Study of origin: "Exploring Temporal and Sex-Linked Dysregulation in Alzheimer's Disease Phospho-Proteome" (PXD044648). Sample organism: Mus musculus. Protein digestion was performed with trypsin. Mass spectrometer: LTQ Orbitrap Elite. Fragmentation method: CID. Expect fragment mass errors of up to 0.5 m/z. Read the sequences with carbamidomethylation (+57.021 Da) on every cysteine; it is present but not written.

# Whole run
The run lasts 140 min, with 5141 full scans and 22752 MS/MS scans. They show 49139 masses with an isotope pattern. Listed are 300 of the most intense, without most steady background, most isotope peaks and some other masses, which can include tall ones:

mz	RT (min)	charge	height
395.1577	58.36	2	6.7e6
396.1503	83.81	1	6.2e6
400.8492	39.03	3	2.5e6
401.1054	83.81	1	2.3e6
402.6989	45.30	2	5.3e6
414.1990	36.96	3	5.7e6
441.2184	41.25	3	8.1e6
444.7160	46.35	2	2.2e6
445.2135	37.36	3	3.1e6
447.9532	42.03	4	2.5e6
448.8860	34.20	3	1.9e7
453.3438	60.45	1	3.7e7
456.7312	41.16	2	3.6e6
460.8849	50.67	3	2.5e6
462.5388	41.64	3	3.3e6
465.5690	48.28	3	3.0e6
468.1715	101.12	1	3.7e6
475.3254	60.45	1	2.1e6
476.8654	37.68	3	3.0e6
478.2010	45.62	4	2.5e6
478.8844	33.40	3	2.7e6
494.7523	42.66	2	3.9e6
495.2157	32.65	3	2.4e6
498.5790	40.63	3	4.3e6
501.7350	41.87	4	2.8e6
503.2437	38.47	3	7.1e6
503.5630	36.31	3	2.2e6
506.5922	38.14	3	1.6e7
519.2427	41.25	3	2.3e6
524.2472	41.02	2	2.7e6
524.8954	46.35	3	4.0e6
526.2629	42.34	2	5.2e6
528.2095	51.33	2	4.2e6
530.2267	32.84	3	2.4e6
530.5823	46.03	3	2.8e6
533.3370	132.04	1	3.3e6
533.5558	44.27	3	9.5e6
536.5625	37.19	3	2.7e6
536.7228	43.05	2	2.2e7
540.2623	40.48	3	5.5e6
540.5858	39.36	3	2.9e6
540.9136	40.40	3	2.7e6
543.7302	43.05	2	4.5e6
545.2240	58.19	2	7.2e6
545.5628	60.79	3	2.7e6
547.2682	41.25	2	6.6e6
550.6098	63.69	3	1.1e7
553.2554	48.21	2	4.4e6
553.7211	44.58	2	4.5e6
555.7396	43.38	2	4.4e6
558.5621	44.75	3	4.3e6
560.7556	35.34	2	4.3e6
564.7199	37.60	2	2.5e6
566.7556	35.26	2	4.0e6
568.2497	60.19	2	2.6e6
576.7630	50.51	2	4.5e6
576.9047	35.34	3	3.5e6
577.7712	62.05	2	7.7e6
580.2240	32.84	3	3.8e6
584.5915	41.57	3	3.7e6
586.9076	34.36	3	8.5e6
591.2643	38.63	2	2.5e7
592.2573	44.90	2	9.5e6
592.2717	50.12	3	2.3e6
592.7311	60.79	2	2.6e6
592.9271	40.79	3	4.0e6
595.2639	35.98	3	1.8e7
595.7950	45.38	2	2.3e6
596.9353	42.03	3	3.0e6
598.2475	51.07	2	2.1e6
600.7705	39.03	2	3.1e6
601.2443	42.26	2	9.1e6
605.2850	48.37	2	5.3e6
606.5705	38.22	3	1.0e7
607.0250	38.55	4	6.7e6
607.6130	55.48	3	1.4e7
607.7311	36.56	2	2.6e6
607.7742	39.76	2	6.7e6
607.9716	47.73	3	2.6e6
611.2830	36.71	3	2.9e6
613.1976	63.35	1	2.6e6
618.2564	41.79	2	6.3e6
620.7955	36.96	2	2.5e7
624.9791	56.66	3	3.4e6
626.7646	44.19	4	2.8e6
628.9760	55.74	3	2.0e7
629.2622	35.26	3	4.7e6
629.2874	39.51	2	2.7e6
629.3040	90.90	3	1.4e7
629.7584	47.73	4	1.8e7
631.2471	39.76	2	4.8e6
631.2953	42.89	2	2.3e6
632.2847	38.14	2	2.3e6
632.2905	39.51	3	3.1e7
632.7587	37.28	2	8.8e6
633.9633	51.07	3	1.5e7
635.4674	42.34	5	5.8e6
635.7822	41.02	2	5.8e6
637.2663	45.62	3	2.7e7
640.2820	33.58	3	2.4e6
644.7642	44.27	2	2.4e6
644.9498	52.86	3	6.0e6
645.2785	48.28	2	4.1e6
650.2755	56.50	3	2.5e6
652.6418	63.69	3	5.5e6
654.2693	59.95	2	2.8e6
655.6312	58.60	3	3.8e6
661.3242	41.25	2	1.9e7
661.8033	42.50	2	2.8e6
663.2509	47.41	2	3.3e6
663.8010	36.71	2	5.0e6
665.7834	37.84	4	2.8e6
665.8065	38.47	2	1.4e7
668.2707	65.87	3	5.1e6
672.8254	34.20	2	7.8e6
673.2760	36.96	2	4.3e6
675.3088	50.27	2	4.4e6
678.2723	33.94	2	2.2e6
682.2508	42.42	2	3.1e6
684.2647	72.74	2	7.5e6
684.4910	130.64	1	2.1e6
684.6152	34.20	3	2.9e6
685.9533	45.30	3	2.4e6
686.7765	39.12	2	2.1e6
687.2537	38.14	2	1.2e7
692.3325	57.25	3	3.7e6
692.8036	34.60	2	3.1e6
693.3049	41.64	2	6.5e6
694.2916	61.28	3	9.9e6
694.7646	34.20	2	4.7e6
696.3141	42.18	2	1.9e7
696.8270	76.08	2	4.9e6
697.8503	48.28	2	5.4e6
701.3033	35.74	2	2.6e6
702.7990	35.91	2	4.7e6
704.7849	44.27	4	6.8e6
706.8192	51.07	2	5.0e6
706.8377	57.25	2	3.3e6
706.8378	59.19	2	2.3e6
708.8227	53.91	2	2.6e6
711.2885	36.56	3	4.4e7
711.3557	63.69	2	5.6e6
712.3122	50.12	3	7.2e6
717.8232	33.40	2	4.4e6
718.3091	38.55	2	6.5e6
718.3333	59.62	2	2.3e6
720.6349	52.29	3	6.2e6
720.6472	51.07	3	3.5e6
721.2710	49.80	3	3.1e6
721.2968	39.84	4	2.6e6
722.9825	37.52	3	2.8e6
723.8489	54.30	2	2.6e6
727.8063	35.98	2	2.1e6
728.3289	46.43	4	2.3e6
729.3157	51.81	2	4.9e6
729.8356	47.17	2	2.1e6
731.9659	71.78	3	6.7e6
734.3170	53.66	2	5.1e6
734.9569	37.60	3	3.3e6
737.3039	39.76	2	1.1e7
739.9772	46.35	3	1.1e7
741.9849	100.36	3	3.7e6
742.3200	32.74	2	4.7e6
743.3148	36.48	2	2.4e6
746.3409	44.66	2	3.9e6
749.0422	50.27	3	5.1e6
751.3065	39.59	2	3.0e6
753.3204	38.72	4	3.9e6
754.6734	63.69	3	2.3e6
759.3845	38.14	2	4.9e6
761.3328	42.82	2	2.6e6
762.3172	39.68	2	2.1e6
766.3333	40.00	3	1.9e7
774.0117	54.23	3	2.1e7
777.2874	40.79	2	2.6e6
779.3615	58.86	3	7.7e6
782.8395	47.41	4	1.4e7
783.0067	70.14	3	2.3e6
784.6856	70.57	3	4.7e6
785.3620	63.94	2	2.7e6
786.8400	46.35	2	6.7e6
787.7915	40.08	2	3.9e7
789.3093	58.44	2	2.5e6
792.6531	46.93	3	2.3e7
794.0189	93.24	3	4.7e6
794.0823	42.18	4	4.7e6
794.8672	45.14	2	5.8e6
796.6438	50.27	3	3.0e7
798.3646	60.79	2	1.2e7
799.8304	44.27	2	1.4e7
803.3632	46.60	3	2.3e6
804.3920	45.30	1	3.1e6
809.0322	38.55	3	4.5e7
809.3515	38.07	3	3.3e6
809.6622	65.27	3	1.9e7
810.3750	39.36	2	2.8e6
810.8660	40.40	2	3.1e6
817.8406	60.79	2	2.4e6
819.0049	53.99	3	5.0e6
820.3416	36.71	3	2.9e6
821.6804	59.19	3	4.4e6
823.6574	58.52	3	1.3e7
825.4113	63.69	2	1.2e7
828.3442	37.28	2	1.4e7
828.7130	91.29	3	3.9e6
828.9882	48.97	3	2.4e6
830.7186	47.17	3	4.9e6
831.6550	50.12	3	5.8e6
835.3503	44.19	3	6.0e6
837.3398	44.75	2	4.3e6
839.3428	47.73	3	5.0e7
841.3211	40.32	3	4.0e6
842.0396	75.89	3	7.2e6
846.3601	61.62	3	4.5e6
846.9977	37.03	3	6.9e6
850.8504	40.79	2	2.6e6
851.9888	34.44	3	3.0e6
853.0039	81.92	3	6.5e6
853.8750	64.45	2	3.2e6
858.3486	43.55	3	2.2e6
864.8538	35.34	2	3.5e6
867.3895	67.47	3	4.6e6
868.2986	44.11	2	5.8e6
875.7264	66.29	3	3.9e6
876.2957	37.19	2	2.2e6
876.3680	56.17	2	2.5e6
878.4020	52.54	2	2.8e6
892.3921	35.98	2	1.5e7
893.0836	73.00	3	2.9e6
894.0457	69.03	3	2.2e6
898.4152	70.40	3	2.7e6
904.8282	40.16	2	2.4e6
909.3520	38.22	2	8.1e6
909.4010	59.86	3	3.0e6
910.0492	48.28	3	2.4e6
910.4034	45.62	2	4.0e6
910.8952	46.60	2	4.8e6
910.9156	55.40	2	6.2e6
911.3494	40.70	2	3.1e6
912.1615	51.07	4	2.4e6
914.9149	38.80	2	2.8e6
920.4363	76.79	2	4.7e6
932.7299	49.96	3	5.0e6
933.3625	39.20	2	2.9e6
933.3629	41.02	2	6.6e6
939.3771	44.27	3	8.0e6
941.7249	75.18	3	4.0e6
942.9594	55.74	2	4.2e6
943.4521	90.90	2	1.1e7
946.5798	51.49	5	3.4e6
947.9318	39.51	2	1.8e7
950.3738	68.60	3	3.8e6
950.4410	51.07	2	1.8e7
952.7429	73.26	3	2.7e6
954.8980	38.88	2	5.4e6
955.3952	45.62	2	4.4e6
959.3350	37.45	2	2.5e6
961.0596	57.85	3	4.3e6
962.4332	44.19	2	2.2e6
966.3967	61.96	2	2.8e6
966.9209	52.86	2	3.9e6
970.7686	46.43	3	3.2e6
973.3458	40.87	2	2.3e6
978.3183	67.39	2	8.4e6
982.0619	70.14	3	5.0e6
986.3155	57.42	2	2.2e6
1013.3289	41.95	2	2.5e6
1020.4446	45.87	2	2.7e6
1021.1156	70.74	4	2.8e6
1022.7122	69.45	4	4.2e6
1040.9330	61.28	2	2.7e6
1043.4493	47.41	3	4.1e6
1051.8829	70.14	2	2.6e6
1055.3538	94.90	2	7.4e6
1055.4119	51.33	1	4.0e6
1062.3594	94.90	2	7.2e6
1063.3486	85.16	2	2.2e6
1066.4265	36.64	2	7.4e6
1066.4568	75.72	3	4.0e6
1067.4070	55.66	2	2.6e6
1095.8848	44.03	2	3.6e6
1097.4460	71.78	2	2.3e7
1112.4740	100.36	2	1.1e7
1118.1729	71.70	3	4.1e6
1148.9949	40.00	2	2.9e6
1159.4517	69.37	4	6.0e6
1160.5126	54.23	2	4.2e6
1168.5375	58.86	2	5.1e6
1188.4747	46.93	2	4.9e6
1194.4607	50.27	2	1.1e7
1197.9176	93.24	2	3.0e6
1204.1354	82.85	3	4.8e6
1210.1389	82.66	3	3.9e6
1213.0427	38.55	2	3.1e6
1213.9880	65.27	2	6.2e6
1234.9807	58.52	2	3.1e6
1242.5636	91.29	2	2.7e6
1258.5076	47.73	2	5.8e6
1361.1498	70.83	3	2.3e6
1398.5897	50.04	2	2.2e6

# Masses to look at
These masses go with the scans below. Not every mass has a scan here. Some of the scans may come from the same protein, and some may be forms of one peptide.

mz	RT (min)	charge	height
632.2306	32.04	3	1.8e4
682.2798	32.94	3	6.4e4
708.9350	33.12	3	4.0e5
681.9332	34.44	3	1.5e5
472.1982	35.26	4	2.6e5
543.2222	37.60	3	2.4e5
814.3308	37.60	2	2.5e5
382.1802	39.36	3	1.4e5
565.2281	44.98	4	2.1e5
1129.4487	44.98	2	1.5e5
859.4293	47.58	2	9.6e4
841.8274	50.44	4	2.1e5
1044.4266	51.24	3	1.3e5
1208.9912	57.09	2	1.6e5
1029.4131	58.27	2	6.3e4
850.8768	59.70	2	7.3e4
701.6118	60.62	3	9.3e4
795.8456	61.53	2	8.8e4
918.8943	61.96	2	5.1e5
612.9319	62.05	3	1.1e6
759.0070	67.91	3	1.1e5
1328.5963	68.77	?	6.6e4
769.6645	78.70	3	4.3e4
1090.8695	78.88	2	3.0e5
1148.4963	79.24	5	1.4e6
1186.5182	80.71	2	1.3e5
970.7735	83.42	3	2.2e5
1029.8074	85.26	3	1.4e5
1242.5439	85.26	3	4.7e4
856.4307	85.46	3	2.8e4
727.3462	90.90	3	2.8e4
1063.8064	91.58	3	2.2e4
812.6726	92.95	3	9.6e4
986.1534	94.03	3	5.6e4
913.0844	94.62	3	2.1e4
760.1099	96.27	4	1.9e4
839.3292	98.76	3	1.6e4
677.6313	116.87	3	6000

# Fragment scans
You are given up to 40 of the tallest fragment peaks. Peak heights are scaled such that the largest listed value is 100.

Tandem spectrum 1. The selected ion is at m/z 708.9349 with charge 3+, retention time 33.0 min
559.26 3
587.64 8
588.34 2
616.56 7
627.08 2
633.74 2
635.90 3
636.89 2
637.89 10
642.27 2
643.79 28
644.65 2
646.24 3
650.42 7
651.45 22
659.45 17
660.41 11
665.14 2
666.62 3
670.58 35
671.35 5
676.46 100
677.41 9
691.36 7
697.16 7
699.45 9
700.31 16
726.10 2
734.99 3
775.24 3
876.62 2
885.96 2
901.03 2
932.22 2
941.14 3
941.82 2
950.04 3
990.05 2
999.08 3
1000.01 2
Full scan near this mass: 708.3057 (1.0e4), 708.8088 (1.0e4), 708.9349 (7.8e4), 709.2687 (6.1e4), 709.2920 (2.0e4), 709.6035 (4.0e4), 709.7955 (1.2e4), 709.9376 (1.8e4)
Peak identities: none made
Sequence: unassigned

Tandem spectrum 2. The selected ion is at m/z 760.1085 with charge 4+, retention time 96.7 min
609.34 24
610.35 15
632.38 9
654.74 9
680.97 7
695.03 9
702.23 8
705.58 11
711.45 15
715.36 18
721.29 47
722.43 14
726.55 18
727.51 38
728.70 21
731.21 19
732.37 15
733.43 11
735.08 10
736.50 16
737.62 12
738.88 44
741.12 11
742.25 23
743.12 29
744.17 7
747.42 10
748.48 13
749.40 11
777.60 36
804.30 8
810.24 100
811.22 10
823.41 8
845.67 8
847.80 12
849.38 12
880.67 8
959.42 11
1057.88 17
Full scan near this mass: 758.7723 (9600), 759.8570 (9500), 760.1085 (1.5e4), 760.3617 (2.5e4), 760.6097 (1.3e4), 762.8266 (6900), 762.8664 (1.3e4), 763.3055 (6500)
Peak identities: 609.34 -> b(6); 731.21 -> y(6); 959.42 -> y(8); 632.38 -> y(5); 823.41 -> b(8)
Sequence: ADLPVITIDPAS(ph)PQSPES(ph)VDLVNEELK as its M+1 isotope
Assignment confidence: 0.25
Not ruled out: ADLPVITIDPAS(ph)PQS(ph)PESVDLVNEELK as its M+1 isotope 0.25; ADLPVITIDPASPQS(ph)PES(ph)VDLVNEELK as its M+1 isotope 0.05; another sequence or form 0.45
Protein: Sodium/hydrogen exchanger 1 (Slc9a1, Q61165), if the peptide is right

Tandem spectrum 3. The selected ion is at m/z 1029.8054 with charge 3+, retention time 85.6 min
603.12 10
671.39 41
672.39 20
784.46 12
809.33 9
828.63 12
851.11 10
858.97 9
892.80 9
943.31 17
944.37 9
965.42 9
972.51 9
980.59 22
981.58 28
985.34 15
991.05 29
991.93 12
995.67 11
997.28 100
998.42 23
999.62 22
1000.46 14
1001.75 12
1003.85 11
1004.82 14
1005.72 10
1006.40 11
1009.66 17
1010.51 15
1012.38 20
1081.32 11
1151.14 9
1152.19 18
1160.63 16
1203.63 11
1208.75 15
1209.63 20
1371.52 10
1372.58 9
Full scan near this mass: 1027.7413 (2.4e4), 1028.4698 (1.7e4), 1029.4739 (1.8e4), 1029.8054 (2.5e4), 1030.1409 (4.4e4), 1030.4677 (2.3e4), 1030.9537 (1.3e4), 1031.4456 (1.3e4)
Peak identities: 997.28 -> parent-H3PO4+++; 671.39 -> y(6); 672.39 -> y(6) M+1; 1152.19 -> b(19)++; 943.31 -> b(8)-H2O or y(16)++; 1208.75 -> b(20)++; 828.63 -> y(14)++; 784.46 -> y(7); 1371.52 -> y(11); 603.12 -> b(5) or y(10)++; 892.80 -> y(15)++ or b(16)-H3PO4++; 1372.58 -> y(11) M+1; 809.33 -> b(14)++
Sequence: ETENEEQTQLTQNAVS(ph)CPYLPSNLLK as its M+1 isotope
Assignment confidence: 0.45
Not ruled out: ETEN(deam)EEQTQLTQNAVSCPY(ph)LPSNLLK 0.10; ETENEEQTQLTQNAVSCPY(ph)LPSNLLK as its M+1 isotope 0.10; ETENEEQTQLTQN(deam)AVSCPY(ph)LPSNLLK 0.10; another sequence or form 0.25
Protein: Potassium voltage-gated channel subfamily A member 4 (Kcna4, Q61423), if the peptide is right

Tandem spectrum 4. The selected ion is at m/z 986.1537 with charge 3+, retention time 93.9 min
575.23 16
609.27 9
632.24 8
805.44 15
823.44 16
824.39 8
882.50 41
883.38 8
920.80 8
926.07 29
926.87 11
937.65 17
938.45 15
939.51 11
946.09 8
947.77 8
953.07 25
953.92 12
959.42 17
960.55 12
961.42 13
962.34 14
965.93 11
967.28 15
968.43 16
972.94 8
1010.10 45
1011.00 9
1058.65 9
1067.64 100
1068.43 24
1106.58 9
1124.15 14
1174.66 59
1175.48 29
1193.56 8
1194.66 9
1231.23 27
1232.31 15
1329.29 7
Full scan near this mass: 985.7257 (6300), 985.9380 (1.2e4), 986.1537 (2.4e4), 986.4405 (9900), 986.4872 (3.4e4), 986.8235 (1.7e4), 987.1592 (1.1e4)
Peak identities: 1067.64 -> y(19)++; 1174.66 -> y(21)++; 1010.10 -> y(18)++; 882.50 -> y(15)++; 926.07 -> y(16)++; 1231.23 -> y(22)++; 959.42 -> y(8); 823.44 -> b(8); 805.44 -> b(8)-H2O; 1124.15 -> y(20)++; 961.42 -> y(17)++; 960.55 -> y(8) M+1; 609.27 -> b(6); 1058.65 -> y(9) or y(19)-H2O++; 1106.58 -> b(11); 632.24 -> y(5); 824.39 -> b(8) M+1; 1193.56 -> b(12); 1329.29 -> y(24)++
Sequence: ADLPVITIDPASPQS(ph)PESVDLVNEELK
Assignment confidence: 0.80
Not ruled out: ADLPVITIDPASPQSPES(ph)VDLVNEELK 0.10
Protein: Sodium/hydrogen exchanger 1 (Slc9a1, Q61165)

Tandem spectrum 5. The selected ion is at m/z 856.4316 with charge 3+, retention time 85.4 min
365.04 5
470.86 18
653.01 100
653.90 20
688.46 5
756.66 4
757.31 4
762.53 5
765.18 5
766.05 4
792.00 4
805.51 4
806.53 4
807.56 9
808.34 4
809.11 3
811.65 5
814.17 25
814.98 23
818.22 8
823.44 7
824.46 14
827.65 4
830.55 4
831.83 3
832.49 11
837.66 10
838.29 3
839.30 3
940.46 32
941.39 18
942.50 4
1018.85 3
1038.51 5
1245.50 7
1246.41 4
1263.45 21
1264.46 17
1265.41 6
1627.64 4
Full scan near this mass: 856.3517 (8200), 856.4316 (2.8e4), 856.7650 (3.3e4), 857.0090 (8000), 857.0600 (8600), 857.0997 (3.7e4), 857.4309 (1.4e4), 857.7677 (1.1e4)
Peak identities: 653.01 -> y(12)++; 940.46 -> y(8); 814.17 -> b(18)-H3PO4++ or b(17)++; 1263.45 -> b(13); 941.39 -> y(8) M+1; 470.86 -> y(8)++; 1264.46 -> b(13) M+1; 824.46 -> b(9)-H3PO4; 823.44 -> y(16)++; 1245.50 -> b(13)-H2O; 688.46 -> y(13)++; 1627.64 -> b(17); 805.51 -> b(17)-H2O++
Sequence: S(ph)VATGPMTPQAAAPPAVPPVFPEVR
Assignment confidence: 0.25
Not ruled out: SVATGPMT(ph)PQAAAPPAVPPVFPEVR 0.20; SVAT(ph)GPMTPQAAAPPAVPPVFPEVR 0.15; another sequence or form 0.40
Protein: G protein-regulated inducer of neurite outgrowth 1 (Gprin1, Q3UNH4), if the peptide is right

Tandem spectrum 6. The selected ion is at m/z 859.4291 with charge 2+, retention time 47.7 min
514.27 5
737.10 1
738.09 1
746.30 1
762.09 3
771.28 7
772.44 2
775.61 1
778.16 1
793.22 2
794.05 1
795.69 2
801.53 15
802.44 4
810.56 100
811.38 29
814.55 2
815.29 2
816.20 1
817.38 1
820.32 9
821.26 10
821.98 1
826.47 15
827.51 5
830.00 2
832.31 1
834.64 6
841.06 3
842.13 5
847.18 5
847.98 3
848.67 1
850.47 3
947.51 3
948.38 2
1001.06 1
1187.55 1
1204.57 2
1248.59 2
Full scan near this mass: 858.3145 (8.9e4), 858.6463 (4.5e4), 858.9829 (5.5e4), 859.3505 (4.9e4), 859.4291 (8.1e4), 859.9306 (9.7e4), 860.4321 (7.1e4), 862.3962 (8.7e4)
Peak identities: 810.56 -> parent-H3PO4++; 771.28 -> b(6); 514.27 -> b(4); 772.44 -> b(6) M+1; 1248.59 -> b(11)-H3PO4
Sequence: RLEDEQPPTLS(ph)PKK
Assignment confidence: 0.80
Not ruled out: RLEDEQPPT(ph)LSPKK 0.05
Protein: Calcium-activated potassium channel subunit alpha-1 (Kcnma1, Q08460)

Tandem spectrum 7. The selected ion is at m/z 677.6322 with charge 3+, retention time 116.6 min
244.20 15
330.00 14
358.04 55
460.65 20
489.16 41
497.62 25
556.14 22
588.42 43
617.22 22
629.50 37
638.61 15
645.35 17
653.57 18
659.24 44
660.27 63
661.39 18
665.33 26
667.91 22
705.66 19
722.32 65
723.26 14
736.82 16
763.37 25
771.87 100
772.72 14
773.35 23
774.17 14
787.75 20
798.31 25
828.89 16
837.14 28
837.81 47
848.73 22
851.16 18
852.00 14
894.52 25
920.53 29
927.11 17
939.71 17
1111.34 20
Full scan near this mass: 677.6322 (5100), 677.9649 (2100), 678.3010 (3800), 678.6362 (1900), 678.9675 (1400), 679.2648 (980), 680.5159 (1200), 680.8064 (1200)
Peak identities: 771.87 -> b(14)++; 722.32 -> b(13)++; 358.04 -> y(3); 837.81 -> b(15)++; 659.24 -> y(6); 588.42 -> y(5); 489.16 -> y(4); 629.50 -> b(11)++; 920.53 -> y(8); 798.31 -> b(7); 894.52 -> b(16)++; 773.35 -> y(7); 556.14 -> b(10)++; 617.22 -> y(11)++; 460.65 -> y(8)++; 1111.34 -> b(10); 927.11 -> b(8); 645.35 -> parent-H3PO4+++; 244.20 -> y(2); 774.17 -> y(7) M+1
Sequence: GDS(ph)ETDLEALFNAVMNPK
Assignment confidence: 0.55
Not ruled out: GDSET(ph)DLEALFNAVMNPK 0.45
Protein: Transcriptional coactivator YAP1 (Yap1, P46938)

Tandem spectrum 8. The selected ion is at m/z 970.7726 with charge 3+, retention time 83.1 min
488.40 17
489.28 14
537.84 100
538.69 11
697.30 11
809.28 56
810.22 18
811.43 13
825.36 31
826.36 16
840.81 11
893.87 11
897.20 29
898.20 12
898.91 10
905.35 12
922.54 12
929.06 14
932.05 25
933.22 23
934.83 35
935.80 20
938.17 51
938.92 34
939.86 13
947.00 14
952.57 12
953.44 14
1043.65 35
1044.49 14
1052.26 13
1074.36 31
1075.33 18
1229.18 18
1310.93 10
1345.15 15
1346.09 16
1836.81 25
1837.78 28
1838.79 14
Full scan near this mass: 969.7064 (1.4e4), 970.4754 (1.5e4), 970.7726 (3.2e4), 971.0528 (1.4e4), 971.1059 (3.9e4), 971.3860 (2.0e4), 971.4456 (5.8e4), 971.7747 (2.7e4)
Peak identities: 537.84 -> y(10)++; 809.28 -> y(7); 938.17 -> parent-H3PO4+++; 1043.65 -> y(19)++; 825.36 -> b(7); 1074.36 -> y(10); 1837.78 -> b(16) M+1; 1836.81 -> b(16); 810.22 -> y(7) M+1; 1075.33 -> y(10) M+1; 826.36 -> b(7) M+1; 905.35 -> b(8)-NH3; 922.54 -> b(8); 697.30 -> b(6)
Sequence: DPLEEIQPLNDLDESQPPAPGS(ph)PESR
Assignment confidence: 0.85
Not ruled out: DPLEEIQPLNDLDESQPPAPGSPES(ph)R 0.05
Protein: Microtubule-associated serine/threonine-protein kinase 3 (Mast3, Q3U214)

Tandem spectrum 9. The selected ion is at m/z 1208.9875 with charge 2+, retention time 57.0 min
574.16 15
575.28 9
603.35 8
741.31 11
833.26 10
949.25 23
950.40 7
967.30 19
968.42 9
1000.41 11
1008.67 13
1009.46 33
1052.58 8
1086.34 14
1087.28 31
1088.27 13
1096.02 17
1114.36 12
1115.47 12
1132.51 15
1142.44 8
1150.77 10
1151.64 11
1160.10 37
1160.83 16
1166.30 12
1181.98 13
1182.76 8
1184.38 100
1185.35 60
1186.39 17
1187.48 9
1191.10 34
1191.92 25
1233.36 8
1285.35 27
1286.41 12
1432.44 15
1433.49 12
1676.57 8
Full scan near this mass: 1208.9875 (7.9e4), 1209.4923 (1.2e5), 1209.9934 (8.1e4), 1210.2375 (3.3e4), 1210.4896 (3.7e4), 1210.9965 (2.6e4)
Peak identities: 1184.38 -> y(11); 1185.35 -> y(11) M+1; 1160.10 -> parent-H3PO4++; 1087.28 -> y(10); 1285.35 -> y(12); 967.30 -> b(10)-H2O; 1096.02 -> y(21)++; 574.16 -> y(5); 1132.51 -> b(11); 1432.44 -> y(13); 1086.34 -> y(11)-H3PO4; 1088.27 -> y(10) M+1; 1114.36 -> b(11)-H2O; 1166.30 -> y(11)-H2O; 1286.41 -> y(12) M+1; 741.31 -> y(6); 968.42 -> b(10)-H2O M+1; 1676.57 -> b(17); 1052.58 -> y(20)++; 1233.36 -> b(12)
Sequence: EPSSPGTDDVFTPGSSDS(ph)PSSQR
Assignment confidence: 0.80
Not ruled out: another sequence or form 0.20
Protein: Sodium/hydrogen exchanger 1 (Slc9a1, Q61165), if the peptide is right

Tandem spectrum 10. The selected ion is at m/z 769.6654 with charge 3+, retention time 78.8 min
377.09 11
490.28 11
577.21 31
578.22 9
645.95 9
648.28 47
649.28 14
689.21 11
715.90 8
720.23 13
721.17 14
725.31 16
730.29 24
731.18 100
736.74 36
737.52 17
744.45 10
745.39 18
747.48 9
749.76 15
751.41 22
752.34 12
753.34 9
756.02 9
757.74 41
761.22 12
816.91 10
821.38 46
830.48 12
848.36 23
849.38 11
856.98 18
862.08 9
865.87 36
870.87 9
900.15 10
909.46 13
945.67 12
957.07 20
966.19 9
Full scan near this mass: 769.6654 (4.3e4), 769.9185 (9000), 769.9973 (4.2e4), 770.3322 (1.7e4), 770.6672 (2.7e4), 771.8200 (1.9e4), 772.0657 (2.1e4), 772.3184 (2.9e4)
Peak identities: 648.28 -> y(6); 821.38 -> b(16)-H2O++; 736.74 -> parent-H3PO4+++; 865.87 -> b(17)++; 577.21 -> y(5); 848.36 -> y(8); 721.17 -> b(14)-H2O++; 649.28 -> y(6) M+1; 909.46 -> b(18)++; 761.22 -> y(7); 490.28 -> y(4); 849.38 -> y(8) M+1; 377.09 -> y(3); 816.91 -> b(17)-H3PO4++; 578.22 -> y(5) M+1; 870.87 -> y(16)++
Sequence: GS(ph)PTGSS(ph)PNNASELSLASLTEK
Assignment confidence: 0.35
Not ruled out: GS(ph)PTGSSPNNAS(ph)ELSLASLTEK 0.15; GSPTGSS(ph)PNNAS(ph)ELSLASLTEK 0.15; GSPTGS(ph)S(ph)PNNASELSLASLTEK 0.05; another sequence or form 0.30
Protein: Cytospin-B (Specc1, Q5SXY1), if the peptide is right

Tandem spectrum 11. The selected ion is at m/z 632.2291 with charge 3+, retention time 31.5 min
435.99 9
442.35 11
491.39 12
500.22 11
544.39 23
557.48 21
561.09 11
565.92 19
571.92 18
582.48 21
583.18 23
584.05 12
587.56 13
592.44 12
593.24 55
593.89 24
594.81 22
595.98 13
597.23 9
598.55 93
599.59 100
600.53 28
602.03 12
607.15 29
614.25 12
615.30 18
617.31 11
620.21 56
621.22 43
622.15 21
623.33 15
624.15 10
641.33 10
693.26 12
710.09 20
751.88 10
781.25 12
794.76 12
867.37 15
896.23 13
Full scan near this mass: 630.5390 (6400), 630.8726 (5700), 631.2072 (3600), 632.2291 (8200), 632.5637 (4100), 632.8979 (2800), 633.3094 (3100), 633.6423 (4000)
Peak identities: 599.59 -> parent-H3PO4+++; 593.24 -> b(10)++; 544.39 -> b(10)-H3PO4++; 557.48 -> b(9)++; 710.09 -> y(6); 896.23 -> y(8); 781.25 -> y(7); 794.76 -> b(14)++; 500.22 -> b(8)++; 435.99 -> b(7)++
Sequence: RDTDS(ph)DTQDANDSSCK
Assignment confidence: 0.50
Not ruled out: RDTDSDT(ph)QDANDSSCK 0.20; RDT(ph)DSDTQDANDSSCK 0.20
Protein: Disks large-associated protein 4 (Dlgap4, B1AZP2)

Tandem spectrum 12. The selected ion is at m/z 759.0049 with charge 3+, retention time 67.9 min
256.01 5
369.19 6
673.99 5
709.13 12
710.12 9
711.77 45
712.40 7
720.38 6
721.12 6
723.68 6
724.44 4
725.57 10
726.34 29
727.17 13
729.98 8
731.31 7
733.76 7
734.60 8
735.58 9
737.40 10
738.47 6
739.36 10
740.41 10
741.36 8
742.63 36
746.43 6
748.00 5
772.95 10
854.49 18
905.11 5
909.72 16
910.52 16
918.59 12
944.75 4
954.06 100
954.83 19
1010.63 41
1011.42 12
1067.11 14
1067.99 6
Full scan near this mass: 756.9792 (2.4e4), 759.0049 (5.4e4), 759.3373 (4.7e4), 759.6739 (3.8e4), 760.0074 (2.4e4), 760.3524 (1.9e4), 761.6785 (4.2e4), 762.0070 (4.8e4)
Peak identities: 954.06 -> y(16)++; 711.77 -> y(18)+++; 1010.63 -> y(17)++; 726.34 -> parent-H3PO4+++; 854.49 -> y(14)++; 1067.11 -> y(18)++; 918.59 -> y(15)++; 737.40 -> y(12)++; 772.95 -> y(13)++; 735.58 -> y(19)+++; 731.31 -> b(7); 712.40 -> b(13)-H2O++; 723.68 -> y(13)-H3PO4++; 369.19 -> b(4); 256.01 -> b(3); 673.99 -> y(17)+++; 905.11 -> y(16)-H3PO4++
Sequence: AALLAQYADVT(ph)DEEDEADKK
Assignment confidence: 0.75
Not ruled out: AALLAQY(ph)ADVTDEEDEADKK 0.10
Protein: Coiled-coil domain-containing protein 43 (Ccdc43, Q9CR29)

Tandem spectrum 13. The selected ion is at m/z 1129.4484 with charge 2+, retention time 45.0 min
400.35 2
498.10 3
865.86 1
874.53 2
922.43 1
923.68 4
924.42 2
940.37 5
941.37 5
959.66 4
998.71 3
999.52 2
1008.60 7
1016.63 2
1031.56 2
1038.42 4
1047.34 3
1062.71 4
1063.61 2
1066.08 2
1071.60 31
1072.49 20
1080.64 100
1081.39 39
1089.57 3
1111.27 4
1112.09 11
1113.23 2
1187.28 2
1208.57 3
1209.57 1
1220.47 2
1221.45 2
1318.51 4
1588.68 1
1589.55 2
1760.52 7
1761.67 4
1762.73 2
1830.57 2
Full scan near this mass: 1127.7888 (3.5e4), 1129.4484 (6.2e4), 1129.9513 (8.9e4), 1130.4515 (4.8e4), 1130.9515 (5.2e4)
Peak identities: 1080.64 -> parent-H3PO4++; 1071.60 -> b(10); 1072.49 -> b(10) M+1; 1760.52 -> b(16); 1008.60 -> y(18)++; 940.37 -> b(9); 1761.67 -> b(16) M+1; 1318.51 -> y(11); 959.66 -> y(18)-H3PO4++; 1208.57 -> b(11); 1089.57 -> y(10)-H3PO4; 498.10 -> y(4); 1220.47 -> y(11)-H3PO4; 400.35 -> y(4)-H3PO4; 1221.45 -> y(11)-H3PO4 M+1; 1209.57 -> b(11) M+1; 922.43 -> b(9)-H2O; 1588.68 -> b(14)
Sequence: LEAVSHTSDMHCGYGDS(ph)PSK
Assignment confidence: 0.55
Not ruled out: LEAVSHTSDMHCGYGDSPS(ph)K 0.35
Protein: Adenylyl cyclase-associated protein 1 (Cap1, P40124)

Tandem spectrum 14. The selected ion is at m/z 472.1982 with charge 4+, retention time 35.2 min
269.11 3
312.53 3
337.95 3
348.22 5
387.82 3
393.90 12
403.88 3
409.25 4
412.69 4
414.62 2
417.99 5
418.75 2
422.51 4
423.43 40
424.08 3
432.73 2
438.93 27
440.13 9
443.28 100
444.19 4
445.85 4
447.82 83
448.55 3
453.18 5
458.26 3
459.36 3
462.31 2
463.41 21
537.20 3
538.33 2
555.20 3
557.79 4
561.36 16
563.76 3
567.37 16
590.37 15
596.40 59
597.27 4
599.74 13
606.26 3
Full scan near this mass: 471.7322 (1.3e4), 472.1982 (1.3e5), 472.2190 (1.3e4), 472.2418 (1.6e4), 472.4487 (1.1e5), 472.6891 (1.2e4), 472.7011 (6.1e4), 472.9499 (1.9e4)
Peak identities: 447.82 -> parent-H3PO4++++; 596.40 -> b(10)++ or y(15)+++; 567.37 -> y(14)+++; 590.37 -> y(10)++; 393.90 -> y(10)+++ or b(7)-H2O++; 453.18 -> b(4); 537.20 -> y(4)
Sequence: VSEHSS(ph)PEEEASPHQR
Assignment confidence: 0.75
Not ruled out: VSEHS(ph)SPEEEASPHQR 0.20
Protein: Protein phosphatase 1 regulatory subunit 1B (Ppp1r1b, Q60829)

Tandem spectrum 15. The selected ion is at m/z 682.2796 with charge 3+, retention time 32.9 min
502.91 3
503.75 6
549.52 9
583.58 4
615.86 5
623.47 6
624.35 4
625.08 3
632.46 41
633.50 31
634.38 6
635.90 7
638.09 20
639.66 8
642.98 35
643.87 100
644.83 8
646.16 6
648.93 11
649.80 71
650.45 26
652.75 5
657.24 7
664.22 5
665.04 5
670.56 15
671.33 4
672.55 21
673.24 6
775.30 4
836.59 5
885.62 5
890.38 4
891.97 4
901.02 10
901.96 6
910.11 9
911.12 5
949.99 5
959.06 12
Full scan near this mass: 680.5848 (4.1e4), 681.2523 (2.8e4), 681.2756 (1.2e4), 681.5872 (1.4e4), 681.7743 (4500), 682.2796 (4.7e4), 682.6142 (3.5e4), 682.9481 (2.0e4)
Peak identities: none made
Sequence: not identified

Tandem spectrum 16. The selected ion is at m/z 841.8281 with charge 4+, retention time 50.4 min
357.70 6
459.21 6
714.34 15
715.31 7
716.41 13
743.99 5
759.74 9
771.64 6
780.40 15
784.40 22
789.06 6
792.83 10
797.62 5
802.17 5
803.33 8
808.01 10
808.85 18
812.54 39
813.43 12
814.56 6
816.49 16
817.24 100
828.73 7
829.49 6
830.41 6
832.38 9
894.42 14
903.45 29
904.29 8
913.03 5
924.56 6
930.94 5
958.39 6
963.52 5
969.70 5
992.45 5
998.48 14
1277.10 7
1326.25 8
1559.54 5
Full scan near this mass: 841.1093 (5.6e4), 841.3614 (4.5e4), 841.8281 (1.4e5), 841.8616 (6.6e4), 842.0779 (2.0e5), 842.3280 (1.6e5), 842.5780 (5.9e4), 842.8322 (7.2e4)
Peak identities: 817.24 -> parent-H3PO4++++; 812.54 -> y(8)-NH3; 903.45 -> y(16)++ or b(17)-H2O++; 780.40 -> b(15)++; 714.34 -> y(7); 894.42 -> y(16)-H2O++; 998.48 -> b(10)-H2O; 716.41 -> b(14)++; 813.43 -> y(8)-NH3 M+1; 1277.10 -> b(24)-H3PO4++; 715.31 -> y(7) M+1; 357.70 -> y(7)++; 459.21 -> y(4); 1559.54 -> b(15)
Sequence: ELVGDTGSQEGDNEQPS(ph)GS(ph)ETEEDPSASPQK
Assignment confidence: 0.50
Not ruled out: ELVGDTGSQEGDNEQPS(ph)GSET(ph)EEDPSASPQK 0.20; ELVGDTGSQEGDNEQPSGS(ph)ET(ph)EEDPSASPQK 0.20
Protein: Small integral membrane protein 13 (Smim13, E9Q942)

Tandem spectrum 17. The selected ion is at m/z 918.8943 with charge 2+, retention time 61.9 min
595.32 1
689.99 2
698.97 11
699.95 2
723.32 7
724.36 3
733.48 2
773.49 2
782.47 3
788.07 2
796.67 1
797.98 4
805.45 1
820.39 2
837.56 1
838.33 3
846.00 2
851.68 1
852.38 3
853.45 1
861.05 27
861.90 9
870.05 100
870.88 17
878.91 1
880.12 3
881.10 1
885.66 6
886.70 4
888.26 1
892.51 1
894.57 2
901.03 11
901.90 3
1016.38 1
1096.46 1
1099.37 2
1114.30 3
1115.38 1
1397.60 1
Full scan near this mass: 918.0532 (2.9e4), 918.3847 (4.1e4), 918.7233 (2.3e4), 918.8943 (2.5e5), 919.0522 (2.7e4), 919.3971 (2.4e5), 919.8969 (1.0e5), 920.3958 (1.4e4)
Peak identities: 870.05 -> parent-H3PO4++; 698.97 -> y(11)++; 723.32 -> y(5); 797.98 -> y(13)-H3PO4++; 782.47 -> y(12)++; 724.36 -> y(5) M+1; 1114.30 -> b(10); 838.33 -> y(6); 733.48 -> y(12)-H3PO4++; 689.99 -> y(11)-H2O++; 773.49 -> y(12)-H2O++; 1115.38 -> b(10) M+1; 1016.38 -> b(10)-H3PO4
Sequence: GSES(ph)PNSFLDQEYRK
Assignment confidence: 0.95
Not ruled out: none
Protein: Connector enhancer of kinase suppressor of ras 2 (Cnksr2, Q80YA9)

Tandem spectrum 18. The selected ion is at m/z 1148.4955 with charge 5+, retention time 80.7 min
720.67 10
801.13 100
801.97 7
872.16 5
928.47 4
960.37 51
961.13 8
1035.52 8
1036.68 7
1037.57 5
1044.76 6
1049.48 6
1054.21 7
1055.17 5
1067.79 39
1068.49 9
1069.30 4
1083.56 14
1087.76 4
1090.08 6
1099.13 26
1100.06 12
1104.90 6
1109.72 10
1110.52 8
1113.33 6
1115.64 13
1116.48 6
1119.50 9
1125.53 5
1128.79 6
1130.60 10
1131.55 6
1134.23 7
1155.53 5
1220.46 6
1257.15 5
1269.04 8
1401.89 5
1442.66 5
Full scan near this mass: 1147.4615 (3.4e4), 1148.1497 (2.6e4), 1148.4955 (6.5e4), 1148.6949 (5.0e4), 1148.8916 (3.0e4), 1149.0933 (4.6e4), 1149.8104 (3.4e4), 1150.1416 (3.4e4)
Peak identities: none made
Sequence: unassigned

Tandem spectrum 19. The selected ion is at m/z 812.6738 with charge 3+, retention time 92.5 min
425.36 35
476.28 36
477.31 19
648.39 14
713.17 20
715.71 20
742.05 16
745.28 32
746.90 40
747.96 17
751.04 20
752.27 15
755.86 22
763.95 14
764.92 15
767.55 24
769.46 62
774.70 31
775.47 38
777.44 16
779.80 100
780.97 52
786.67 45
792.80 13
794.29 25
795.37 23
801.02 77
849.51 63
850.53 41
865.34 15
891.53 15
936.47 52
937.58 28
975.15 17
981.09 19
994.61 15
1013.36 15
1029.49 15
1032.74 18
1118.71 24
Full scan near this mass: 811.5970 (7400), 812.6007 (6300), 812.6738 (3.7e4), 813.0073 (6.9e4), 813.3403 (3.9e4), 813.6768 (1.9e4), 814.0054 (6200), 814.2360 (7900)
Peak identities: 779.80 -> parent-H3PO4+++; 849.51 -> y(7); 936.47 -> y(8); 786.67 -> y(13)++; 850.53 -> y(7) M+1; 476.28 -> y(4); 425.36 -> y(7)++; 745.28 -> b(14)-H3PO4++; 937.58 -> y(8) M+1; 794.29 -> b(14)++ or b(15)-H3PO4++; 1118.71 -> y(19)++; 751.04 -> b(13)++; 713.17 -> y(12)++; 981.09 -> b(17)++; 1032.74 -> y(17)++; 975.15 -> y(16)++; 777.44 -> y(13)-H2O++; 742.05 -> b(13)-H2O++; 865.34 -> b(8); 891.53 -> y(15)++; 648.39 -> y(11)++
Sequence: (ac)-ASGDDS(ph)PIFEDDESPLYSLEK
Assignment confidence: 0.90
Not ruled out: (ac)-AS(ph)GDDSPIFEDDESPLYSLEK 0.10
Protein: Fas apoptotic inhibitory molecule 1 (Faim, D3Z3C1)

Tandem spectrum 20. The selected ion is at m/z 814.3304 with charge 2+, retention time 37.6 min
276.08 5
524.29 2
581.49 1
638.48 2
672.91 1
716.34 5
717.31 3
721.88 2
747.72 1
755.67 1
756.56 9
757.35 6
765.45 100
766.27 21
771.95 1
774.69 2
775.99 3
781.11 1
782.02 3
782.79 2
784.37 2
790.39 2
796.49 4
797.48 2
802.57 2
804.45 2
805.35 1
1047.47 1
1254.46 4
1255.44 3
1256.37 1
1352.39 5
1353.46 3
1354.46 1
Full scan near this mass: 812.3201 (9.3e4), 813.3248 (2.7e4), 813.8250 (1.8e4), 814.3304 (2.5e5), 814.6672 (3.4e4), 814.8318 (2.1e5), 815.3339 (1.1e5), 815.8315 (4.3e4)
Peak identities: 765.45 -> parent-H3PO4++; 1352.39 -> b(11); 276.08 -> y(2); 1254.46 -> b(11)-H3PO4; 1255.44 -> b(11)-H3PO4 M+1; 1353.46 -> b(11) M+1; 638.48 -> y(10)++; 524.29 -> y(8)++; 721.88 -> y(11)++
Sequence: ANS(ph)LDNERCPDTR
Assignment confidence: 0.90
Not ruled out: none
Protein: Phosphofurin acidic cluster sorting protein 2 (Pacs2, Q3V3Q7)

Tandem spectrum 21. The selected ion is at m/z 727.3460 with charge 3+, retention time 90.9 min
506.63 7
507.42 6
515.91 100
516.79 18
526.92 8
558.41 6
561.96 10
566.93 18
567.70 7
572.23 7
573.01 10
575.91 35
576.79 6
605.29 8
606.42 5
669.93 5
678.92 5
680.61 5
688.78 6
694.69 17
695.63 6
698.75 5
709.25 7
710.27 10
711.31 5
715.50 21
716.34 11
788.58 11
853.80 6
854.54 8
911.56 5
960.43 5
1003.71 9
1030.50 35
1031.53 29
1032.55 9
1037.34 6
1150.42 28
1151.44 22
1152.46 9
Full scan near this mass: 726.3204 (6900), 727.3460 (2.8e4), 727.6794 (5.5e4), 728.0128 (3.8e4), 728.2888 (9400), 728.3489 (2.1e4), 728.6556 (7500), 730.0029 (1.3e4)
Peak identities: 515.91 -> y(9)++; 575.91 -> b(10)++; 1030.50 -> y(9); 1031.53 -> y(9) M+1; 1150.42 -> b(10); 1151.44 -> b(10) M+1; 715.50 -> b(13)-H2O++ or y(6)-H2O; 694.69 -> parent-H3PO4+++; 788.58 -> b(14)++; 1003.71 -> b(18)++; 605.29 -> y(5); 526.92 -> b(10)-H3PO4++; 853.80 -> b(15)++; 1037.34 -> b(9); 911.56 -> b(16)++
Sequence: SNS(ph)PAHYSLLPSLQMDALR
Assignment confidence: 0.55
Not ruled out: SNSPAHY(ph)SLLPSLQMDALR 0.15; S(ph)NSPAHYSLLPSLQMDALR 0.15; another sequence or form 0.15
Protein: Connector enhancer of kinase suppressor of ras 2 (Cnksr2, Q80YA9)

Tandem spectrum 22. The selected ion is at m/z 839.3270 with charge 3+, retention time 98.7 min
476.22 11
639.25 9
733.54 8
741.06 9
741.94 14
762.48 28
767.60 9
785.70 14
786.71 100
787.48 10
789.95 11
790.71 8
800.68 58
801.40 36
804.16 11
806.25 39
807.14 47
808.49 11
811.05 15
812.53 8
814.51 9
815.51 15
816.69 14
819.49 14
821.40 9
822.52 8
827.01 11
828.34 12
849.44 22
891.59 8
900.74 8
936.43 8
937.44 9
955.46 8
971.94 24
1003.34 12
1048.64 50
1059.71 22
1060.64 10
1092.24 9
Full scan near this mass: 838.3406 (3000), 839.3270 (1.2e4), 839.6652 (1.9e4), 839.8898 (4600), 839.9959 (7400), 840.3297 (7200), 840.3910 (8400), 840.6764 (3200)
Against scan 19, the neutral mass is about 79.96 Da heavier. Shared peaks include scan 19's y(4), y(7), y(8), y(13)++ and y(15)++.
Peak identities: 786.71 -> y(13)++; 807.14 -> parent-H3PO4+++; 971.94 -> b(17)-H3PO4++; 849.44 -> y(7); 741.94 -> b(13)-H3PO4++; 476.22 -> y(4); 639.25 -> y(5); 1092.24 -> b(9); 936.43 -> y(8); 891.59 -> y(15)++
Sequence: (ac)-AS(ph)GDDS(ph)PIFEDDESPLYSLEK
Assignment confidence: 0.70
Not ruled out: (ac)-ASGDDS(ph)PIFEDDES(ph)PLYSLEK 0.15; another sequence or form 0.15
Protein: Fas apoptotic inhibitory molecule 1 (Faim, D3Z3C1)

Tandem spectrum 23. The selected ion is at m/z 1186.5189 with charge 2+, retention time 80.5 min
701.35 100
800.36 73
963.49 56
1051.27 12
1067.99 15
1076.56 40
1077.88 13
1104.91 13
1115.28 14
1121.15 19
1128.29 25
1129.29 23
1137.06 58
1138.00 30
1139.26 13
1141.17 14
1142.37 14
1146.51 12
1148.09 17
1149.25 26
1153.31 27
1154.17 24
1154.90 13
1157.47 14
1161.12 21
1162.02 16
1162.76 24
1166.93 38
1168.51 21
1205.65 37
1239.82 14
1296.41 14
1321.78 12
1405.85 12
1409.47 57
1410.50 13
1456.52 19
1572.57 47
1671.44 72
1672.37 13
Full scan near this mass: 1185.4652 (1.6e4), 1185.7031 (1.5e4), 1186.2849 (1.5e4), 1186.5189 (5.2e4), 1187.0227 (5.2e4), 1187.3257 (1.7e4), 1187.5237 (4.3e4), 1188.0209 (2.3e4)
Peak identities: 701.35 -> y(6); 800.36 -> y(7); 1137.06 -> parent-H3PO4++; 1409.47 -> b(13); 963.49 -> y(8); 1572.57 -> b(14); 1076.56 -> y(9); 1205.65 -> y(10); 1296.41 -> b(12); 1410.50 -> b(13) M+1
Sequence: (pyro)-QNSATES(ph)ADSIEIYVPEAQTR
Assignment confidence: 0.35
Not ruled out: (pyro)-QNS(ph)ATESADSIEIYVPEAQTR 0.35; (pyro)-QNSAT(ph)ESADSIEIYVPEAQTR 0.15
Protein: Disks large-associated protein 4 (Dlgap4, B1AZP2)

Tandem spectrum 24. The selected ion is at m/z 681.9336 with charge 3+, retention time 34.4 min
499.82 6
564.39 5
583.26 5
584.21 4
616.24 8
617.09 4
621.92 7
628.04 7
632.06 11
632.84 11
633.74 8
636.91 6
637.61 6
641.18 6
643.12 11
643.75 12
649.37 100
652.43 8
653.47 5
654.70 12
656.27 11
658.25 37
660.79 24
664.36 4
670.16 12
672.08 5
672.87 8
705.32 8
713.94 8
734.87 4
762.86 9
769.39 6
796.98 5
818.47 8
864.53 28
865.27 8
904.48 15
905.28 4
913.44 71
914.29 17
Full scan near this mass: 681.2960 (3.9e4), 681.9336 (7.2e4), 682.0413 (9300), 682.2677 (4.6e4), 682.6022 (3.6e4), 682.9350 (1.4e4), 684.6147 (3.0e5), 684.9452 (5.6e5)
Peak identities: 649.37 -> parent-H3PO4+++; 913.44 -> y(18)++; 658.25 -> y(19)+++; 864.53 -> y(18)-H3PO4++; 904.48 -> y(18)-H2O++; 643.75 -> b(13)-H2O++; 656.27 -> y(14)-H3PO4++; 762.86 -> y(15)++; 705.32 -> y(14)++; 713.94 -> y(15)-H3PO4++; 621.92 -> y(13)++; 499.82 -> y(11)++; 564.39 -> y(12)++
Sequence: AM(ox)GDEDS(ph)DESGGGSPKPSPK
Assignment confidence: 0.45
Not ruled out: AM(ox)GDEDSDESGGGS(ph)PKPSPK 0.35; AM(ox)GDEDSDESGGGSPKPS(ph)PK 0.05; another sequence or form 0.15
Protein: Disks large-associated protein 4 (Dlgap4, B1AZP2)

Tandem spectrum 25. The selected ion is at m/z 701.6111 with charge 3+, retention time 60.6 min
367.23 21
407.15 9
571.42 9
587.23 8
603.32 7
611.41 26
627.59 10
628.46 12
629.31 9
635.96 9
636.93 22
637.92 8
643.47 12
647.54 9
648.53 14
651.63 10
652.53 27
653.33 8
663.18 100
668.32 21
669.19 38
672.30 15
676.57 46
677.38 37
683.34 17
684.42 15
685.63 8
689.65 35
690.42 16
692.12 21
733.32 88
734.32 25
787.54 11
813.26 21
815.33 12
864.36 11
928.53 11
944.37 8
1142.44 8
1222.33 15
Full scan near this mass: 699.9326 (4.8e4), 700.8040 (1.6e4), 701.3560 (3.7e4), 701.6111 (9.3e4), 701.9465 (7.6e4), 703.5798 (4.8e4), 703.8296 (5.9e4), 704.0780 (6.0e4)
Peak identities: 733.32 -> y(7); 669.19 -> parent-H3PO4+++; 611.41 -> b(10)-H2O++; 636.93 -> b(11)-H3PO4++; 367.23 -> y(7)++; 864.36 -> y(8); 787.54 -> y(14)++; 571.42 -> b(10)-H3PO4++; 944.37 -> y(16)++
Sequence: QSS(ph)FPHCSDLMPSGSEEK
Assignment confidence: 0.55
Not ruled out: QSSFPHCS(ph)DLMPSGSEEK 0.20; QS(ph)SFPHCSDLMPSGSEEK 0.15
Protein: Potassium voltage-gated channel subfamily A member 4 (Kcna4, Q61423)

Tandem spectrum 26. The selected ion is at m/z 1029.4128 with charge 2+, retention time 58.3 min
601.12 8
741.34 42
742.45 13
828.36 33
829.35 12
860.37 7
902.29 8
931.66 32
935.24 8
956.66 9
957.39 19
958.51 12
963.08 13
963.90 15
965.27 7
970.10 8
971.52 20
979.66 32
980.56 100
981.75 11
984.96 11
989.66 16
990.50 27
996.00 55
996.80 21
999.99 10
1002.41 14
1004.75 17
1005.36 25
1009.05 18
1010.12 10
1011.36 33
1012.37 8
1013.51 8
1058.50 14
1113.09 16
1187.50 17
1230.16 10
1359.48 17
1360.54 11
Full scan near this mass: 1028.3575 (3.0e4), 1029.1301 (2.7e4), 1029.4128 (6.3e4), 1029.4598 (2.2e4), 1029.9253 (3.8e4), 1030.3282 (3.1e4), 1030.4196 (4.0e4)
Peak identities: 980.56 -> parent-H3PO4++; 741.34 -> y(6); 828.36 -> y(7); 957.39 -> y(8); 1187.50 -> y(10); 1359.48 -> y(12); 1058.50 -> y(9); 742.45 -> y(6) M+1; 958.51 -> y(8) M+1; 829.35 -> y(7) M+1; 1360.54 -> y(12) M+1; 1230.16 -> b(11); 601.12 -> b(6)-H3PO4; 902.29 -> b(9)-H3PO4; 965.27 -> y(17)++
Sequence: ESDS(ph)AEGDETESPEQLVR
Assignment confidence: 0.50
Not ruled out: ES(ph)DSAEGDETESPEQLVR 0.40
Protein: DENN domain-containing protein 1A (Dennd1a, Q8K382)

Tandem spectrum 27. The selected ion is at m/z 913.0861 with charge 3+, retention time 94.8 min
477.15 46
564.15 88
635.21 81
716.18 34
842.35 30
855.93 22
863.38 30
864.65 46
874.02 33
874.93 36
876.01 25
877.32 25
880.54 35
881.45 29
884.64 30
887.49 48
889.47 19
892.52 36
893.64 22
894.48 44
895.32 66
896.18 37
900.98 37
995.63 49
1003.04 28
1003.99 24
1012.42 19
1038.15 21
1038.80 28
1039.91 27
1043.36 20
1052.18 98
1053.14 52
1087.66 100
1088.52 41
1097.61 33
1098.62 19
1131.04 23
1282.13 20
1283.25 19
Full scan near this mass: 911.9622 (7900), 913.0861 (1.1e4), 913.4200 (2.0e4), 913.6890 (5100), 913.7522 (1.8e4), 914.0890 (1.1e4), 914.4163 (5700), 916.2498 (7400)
Peak identities: 1087.66 -> b(20)++; 1052.18 -> b(19)++; 564.15 -> y(5); 635.21 -> y(6); 995.63 -> b(18)++; 477.15 -> y(4); 880.54 -> parent-H3PO4+++; 716.18 -> b(8); 1097.61 -> y(19)++; 1003.04 -> b(19)-H3PO4++ or y(17)-NH3++; 1131.04 -> b(21)++; 1043.36 -> b(19)-H2O++ or b(19)-NH3++; 1282.13 -> b(24)++
Sequence: AAQSSVTAS(ph)PQTEEFFDLIASSQSR
Assignment confidence: 0.55
Not ruled out: another sequence or form 0.45
Protein: G-protein-signaling modulator 1 (Gpsm1, Q6IR34), if the peptide is right

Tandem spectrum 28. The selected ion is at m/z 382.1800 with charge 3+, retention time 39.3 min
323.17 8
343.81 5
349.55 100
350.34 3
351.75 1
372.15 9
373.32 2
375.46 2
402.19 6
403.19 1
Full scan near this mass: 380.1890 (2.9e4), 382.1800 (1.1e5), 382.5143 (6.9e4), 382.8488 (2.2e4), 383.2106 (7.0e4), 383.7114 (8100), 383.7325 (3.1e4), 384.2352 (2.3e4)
Peak identities: 349.55 -> parent-H3PO4+++; 372.15 -> b(6)++; 323.17 -> b(6)-H3PO4++
Sequence: RSGS(ph)FQGAVR
Assignment confidence: 0.60
Not ruled out: RS(ph)GSFQGAVR 0.30
Protein: Calcium-transporting ATPase (Atp2b3, A2ALL9)

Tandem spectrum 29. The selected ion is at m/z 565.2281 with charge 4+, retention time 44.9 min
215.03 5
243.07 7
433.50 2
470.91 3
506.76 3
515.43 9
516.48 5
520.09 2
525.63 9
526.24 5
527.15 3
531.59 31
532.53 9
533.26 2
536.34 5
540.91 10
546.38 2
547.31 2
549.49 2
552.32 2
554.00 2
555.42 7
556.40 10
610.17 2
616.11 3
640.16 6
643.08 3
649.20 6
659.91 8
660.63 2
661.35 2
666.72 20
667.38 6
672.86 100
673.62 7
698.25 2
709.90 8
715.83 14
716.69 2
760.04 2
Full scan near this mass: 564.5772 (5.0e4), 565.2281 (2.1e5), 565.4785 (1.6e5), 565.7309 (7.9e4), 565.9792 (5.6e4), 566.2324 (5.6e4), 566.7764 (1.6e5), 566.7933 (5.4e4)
Peak identities: 672.86 -> y(18)+++; 666.72 -> y(18)-H2O+++; 715.83 -> y(19)+++; 540.91 -> parent-H3PO4++++; 525.63 -> y(9)++; 515.43 -> y(5)-H3PO4; 659.91 -> y(11)++; 243.07 -> b(2); 536.34 -> b(10)++; 470.91 -> b(9)++
Sequence: LEAVSHTSDMHCGYGDS(ph)PSK
Assignment confidence: 0.55
Not ruled out: LEAVSHTSDMHCGY(ph)GDSPSK 0.15; LEAVSHTSDMHCGYGDSPS(ph)K 0.10; LEAVS(ph)HTSDMHCGYGDSPSK 0.05
Protein: Adenylyl cyclase-associated protein 1 (Cap1, P40124)

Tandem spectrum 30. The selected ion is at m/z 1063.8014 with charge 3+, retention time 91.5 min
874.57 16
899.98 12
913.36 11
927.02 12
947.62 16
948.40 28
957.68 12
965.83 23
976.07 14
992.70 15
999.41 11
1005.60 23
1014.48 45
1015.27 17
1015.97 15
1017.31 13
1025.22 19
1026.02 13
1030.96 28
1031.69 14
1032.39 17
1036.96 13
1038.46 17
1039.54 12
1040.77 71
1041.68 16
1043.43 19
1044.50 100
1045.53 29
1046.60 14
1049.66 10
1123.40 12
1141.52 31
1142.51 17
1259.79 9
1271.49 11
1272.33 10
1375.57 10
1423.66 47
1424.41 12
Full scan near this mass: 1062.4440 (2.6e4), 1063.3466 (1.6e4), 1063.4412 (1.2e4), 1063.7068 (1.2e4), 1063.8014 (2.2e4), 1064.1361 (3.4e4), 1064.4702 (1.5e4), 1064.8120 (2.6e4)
Peak identities: 1044.50 -> y(8); 1141.52 -> y(9); 1045.53 -> y(8) M+1; 1025.22 -> b(17)++; 1142.51 -> y(9) M+1; 976.07 -> b(17)-H3PO4++
Sequence: DVLDIEQFS(ph)T(ph)VKGVDLEPTDQDFYQK
Assignment confidence: 0.50
Not ruled out: PAYDRSCDELSPVSPTQGGYPS(ph)EPTRSR 0.15; another sequence or form 0.35
Protein: G protein-coupled receptor kinase 6 (Grk6, O70293), if the peptide is right

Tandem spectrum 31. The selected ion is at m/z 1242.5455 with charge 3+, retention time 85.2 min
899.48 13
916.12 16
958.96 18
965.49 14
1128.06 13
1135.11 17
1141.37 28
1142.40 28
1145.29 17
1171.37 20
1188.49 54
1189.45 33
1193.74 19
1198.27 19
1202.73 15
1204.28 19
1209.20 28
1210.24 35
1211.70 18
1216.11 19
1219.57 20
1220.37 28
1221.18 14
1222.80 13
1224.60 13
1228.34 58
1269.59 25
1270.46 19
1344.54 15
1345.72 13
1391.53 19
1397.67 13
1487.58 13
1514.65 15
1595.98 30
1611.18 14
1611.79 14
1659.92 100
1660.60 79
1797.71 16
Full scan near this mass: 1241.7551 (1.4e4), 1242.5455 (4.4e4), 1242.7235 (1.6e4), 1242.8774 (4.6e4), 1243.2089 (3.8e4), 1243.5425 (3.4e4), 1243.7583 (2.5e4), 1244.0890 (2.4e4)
Peak identities: 1659.92 -> b(30)++; 1188.49 -> y(10); 1210.24 -> parent-H3PO4+++; 1189.45 -> y(10) M+1; 1595.98 -> b(29)++; 1141.37 -> b(9); 1269.59 -> b(23)++ or y(11)-H2O; 1171.37 -> y(10)-NH3 or b(22)-H3PO4++; 1135.11 -> b(20)++; 1797.71 -> y(17); 916.12 -> b(16)-H3PO4++; 1344.54 -> y(12); 1514.65 -> y(14); 1345.72 -> y(12) M+1
Sequence: LKS(ph)VEEEMDPMTEEEAPDAGLGVPQQDAIQPEY
Assignment confidence: 0.75
Not ruled out: LKSVEEEMDPMT(ph)EEEAPDAGLGVPQQDAIQPEY 0.15
Protein: Calcium/calmodulin-dependent protein kinase type IV (Camk4, P08414)

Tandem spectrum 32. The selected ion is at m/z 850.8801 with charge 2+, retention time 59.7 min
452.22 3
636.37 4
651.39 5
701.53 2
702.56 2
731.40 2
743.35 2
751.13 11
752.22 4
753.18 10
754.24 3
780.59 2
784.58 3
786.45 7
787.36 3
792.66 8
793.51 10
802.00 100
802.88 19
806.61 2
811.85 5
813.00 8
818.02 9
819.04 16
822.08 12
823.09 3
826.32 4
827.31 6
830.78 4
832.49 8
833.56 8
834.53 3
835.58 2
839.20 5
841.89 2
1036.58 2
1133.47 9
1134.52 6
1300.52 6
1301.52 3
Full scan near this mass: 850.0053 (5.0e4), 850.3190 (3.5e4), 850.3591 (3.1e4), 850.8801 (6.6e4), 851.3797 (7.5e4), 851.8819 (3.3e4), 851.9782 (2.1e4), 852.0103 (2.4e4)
Peak identities: 802.00 -> parent-H3PO4++; 751.13 -> y(7) or y(14)++; 753.18 -> b(8)-H3PO4; 1133.47 -> y(11); 832.49 -> y(8)-H2O; 1134.52 -> y(11) M+1; 1300.52 -> y(12); 636.37 -> y(6); 754.24 -> b(8)-H3PO4 M+1; 841.89 -> parent-H2O++; 1036.58 -> y(10)
Sequence: AETVS(ph)PGEVDAM(ox)TLGK
Assignment confidence: 0.98
Not ruled out: none
Protein: G protein-regulated inducer of neurite outgrowth 1 (Gprin1, Q3UNH4)

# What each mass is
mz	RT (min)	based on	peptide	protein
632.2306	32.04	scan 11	RDTDS(ph)DTQDANDSSCK (site uncertain)	Dlgap4
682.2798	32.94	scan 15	unknown	-
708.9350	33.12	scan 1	unknown	-
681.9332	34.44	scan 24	AM(ox)GDEDS(ph)DESGGGSPKPSPK (site uncertain)	Dlgap4
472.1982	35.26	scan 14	VSEHSS(ph)PEEEASPHQR (site uncertain)	Ppp1r1b
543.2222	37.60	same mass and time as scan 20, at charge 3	ANS(ph)LDNERCPDTR	Pacs2
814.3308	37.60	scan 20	ANS(ph)LDNERCPDTR	Pacs2
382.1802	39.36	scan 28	RSGS(ph)FQGAVR (site uncertain)	Atp2b3
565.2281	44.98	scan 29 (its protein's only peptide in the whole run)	LEAVSHTSDMHCGYGDS(ph)PSK (site uncertain)	Cap1 (rests on one peptide)
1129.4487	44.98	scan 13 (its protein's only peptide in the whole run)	LEAVSHTSDMHCGYGDS(ph)PSK (site uncertain)	Cap1 (rests on one peptide)
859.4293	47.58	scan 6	RLEDEQPPTLS(ph)PKK (site uncertain)	Kcnma1
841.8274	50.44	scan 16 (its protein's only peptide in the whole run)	ELVGDTGSQEGDNEQPS(ph)GS(ph)ETEEDPSASPQK (site uncertain)	Smim13 (rests on one peptide)
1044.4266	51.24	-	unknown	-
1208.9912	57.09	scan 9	EPSSPGTDDVFTPGSSDS(ph)PSSQR (uncertain)	Slc9a1, if the peptide is right
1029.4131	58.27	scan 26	ESDS(ph)AEGDETESPEQLVR (site uncertain)	Dennd1a
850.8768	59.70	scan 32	AETVS(ph)PGEVDAM(ox)TLGK	Gprin1
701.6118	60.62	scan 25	QSS(ph)FPHCSDLMPSGSEEK (site uncertain)	Kcna4
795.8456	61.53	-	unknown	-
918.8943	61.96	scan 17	GSES(ph)PNSFLDQEYRK	Cnksr2
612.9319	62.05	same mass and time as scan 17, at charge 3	GSES(ph)PNSFLDQEYRK	Cnksr2
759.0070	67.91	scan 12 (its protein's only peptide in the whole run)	AALLAQYADVT(ph)DEEDEADKK (site uncertain)	Ccdc43 (rests on one peptide)
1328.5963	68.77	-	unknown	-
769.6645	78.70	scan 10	GS(ph)PTGSS(ph)PNNASELSLASLTEK (only a guess)	Specc1, if the peptide is right
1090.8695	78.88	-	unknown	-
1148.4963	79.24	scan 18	unknown	-
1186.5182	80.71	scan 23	(pyro)-QNSATES(ph)ADSIEIYVPEAQTR (site uncertain)	Dlgap4
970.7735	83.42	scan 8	DPLEEIQPLNDLDESQPPAPGS(ph)PESR (site uncertain)	Mast3
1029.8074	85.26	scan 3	ETENEEQTQLTQNAVS(ph)CPYLPSNLLK as its M+1 isotope (only a guess)	Kcna4, if the peptide is right
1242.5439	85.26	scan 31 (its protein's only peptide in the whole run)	LKS(ph)VEEEMDPMTEEEAPDAGLGVPQQDAIQPEY (site uncertain)	Camk4 (rests on one peptide)
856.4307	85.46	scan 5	S(ph)VATGPMTPQAAAPPAVPPVFPEVR (only a guess)	Gprin1, if the peptide is right
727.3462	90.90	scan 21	SNS(ph)PAHYSLLPSLQMDALR (site uncertain)	Cnksr2
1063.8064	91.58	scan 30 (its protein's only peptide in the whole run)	DVLDIEQFS(ph)T(ph)VKGVDLEPTDQDFYQK (uncertain)	Grk6, if the peptide is right (rests on one peptide)
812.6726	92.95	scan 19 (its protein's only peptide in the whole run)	(ac)-ASGDDS(ph)PIFEDDESPLYSLEK (site uncertain)	Faim (rests on one peptide)
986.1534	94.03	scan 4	ADLPVITIDPASPQS(ph)PESVDLVNEELK (site uncertain)	Slc9a1
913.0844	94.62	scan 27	AAQSSVTAS(ph)PQTEEFFDLIASSQSR (uncertain)	Gpsm1, if the peptide is right
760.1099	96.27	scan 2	ADLPVITIDPAS(ph)PQSPES(ph)VDLVNEELK as its M+1 isotope (only a guess)	Slc9a1, if the peptide is right
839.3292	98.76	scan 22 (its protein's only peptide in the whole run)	(ac)-AS(ph)GDDS(ph)PIFEDDESPLYSLEK (site uncertain)	Faim (rests on one peptide)
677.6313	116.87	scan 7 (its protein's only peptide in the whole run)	GDS(ph)ETDLEALFNAVMNPK (site uncertain)	Yap1 (rests on one peptide)

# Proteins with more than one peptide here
- Scans 11, 23 and 24: 3 peptides of Disks large-associated protein 4 (Dlgap4, B1AZP2). These scans cover residues 371-390, 712-727 and 971-991 of its 992 residues.
- Scans 17 and 21: 2 peptides of Connector enhancer of kinase suppressor of ras 2 (Cnksr2, Q80YA9). These scans cover residues 387-401 and 503-521 of its 1032 residues.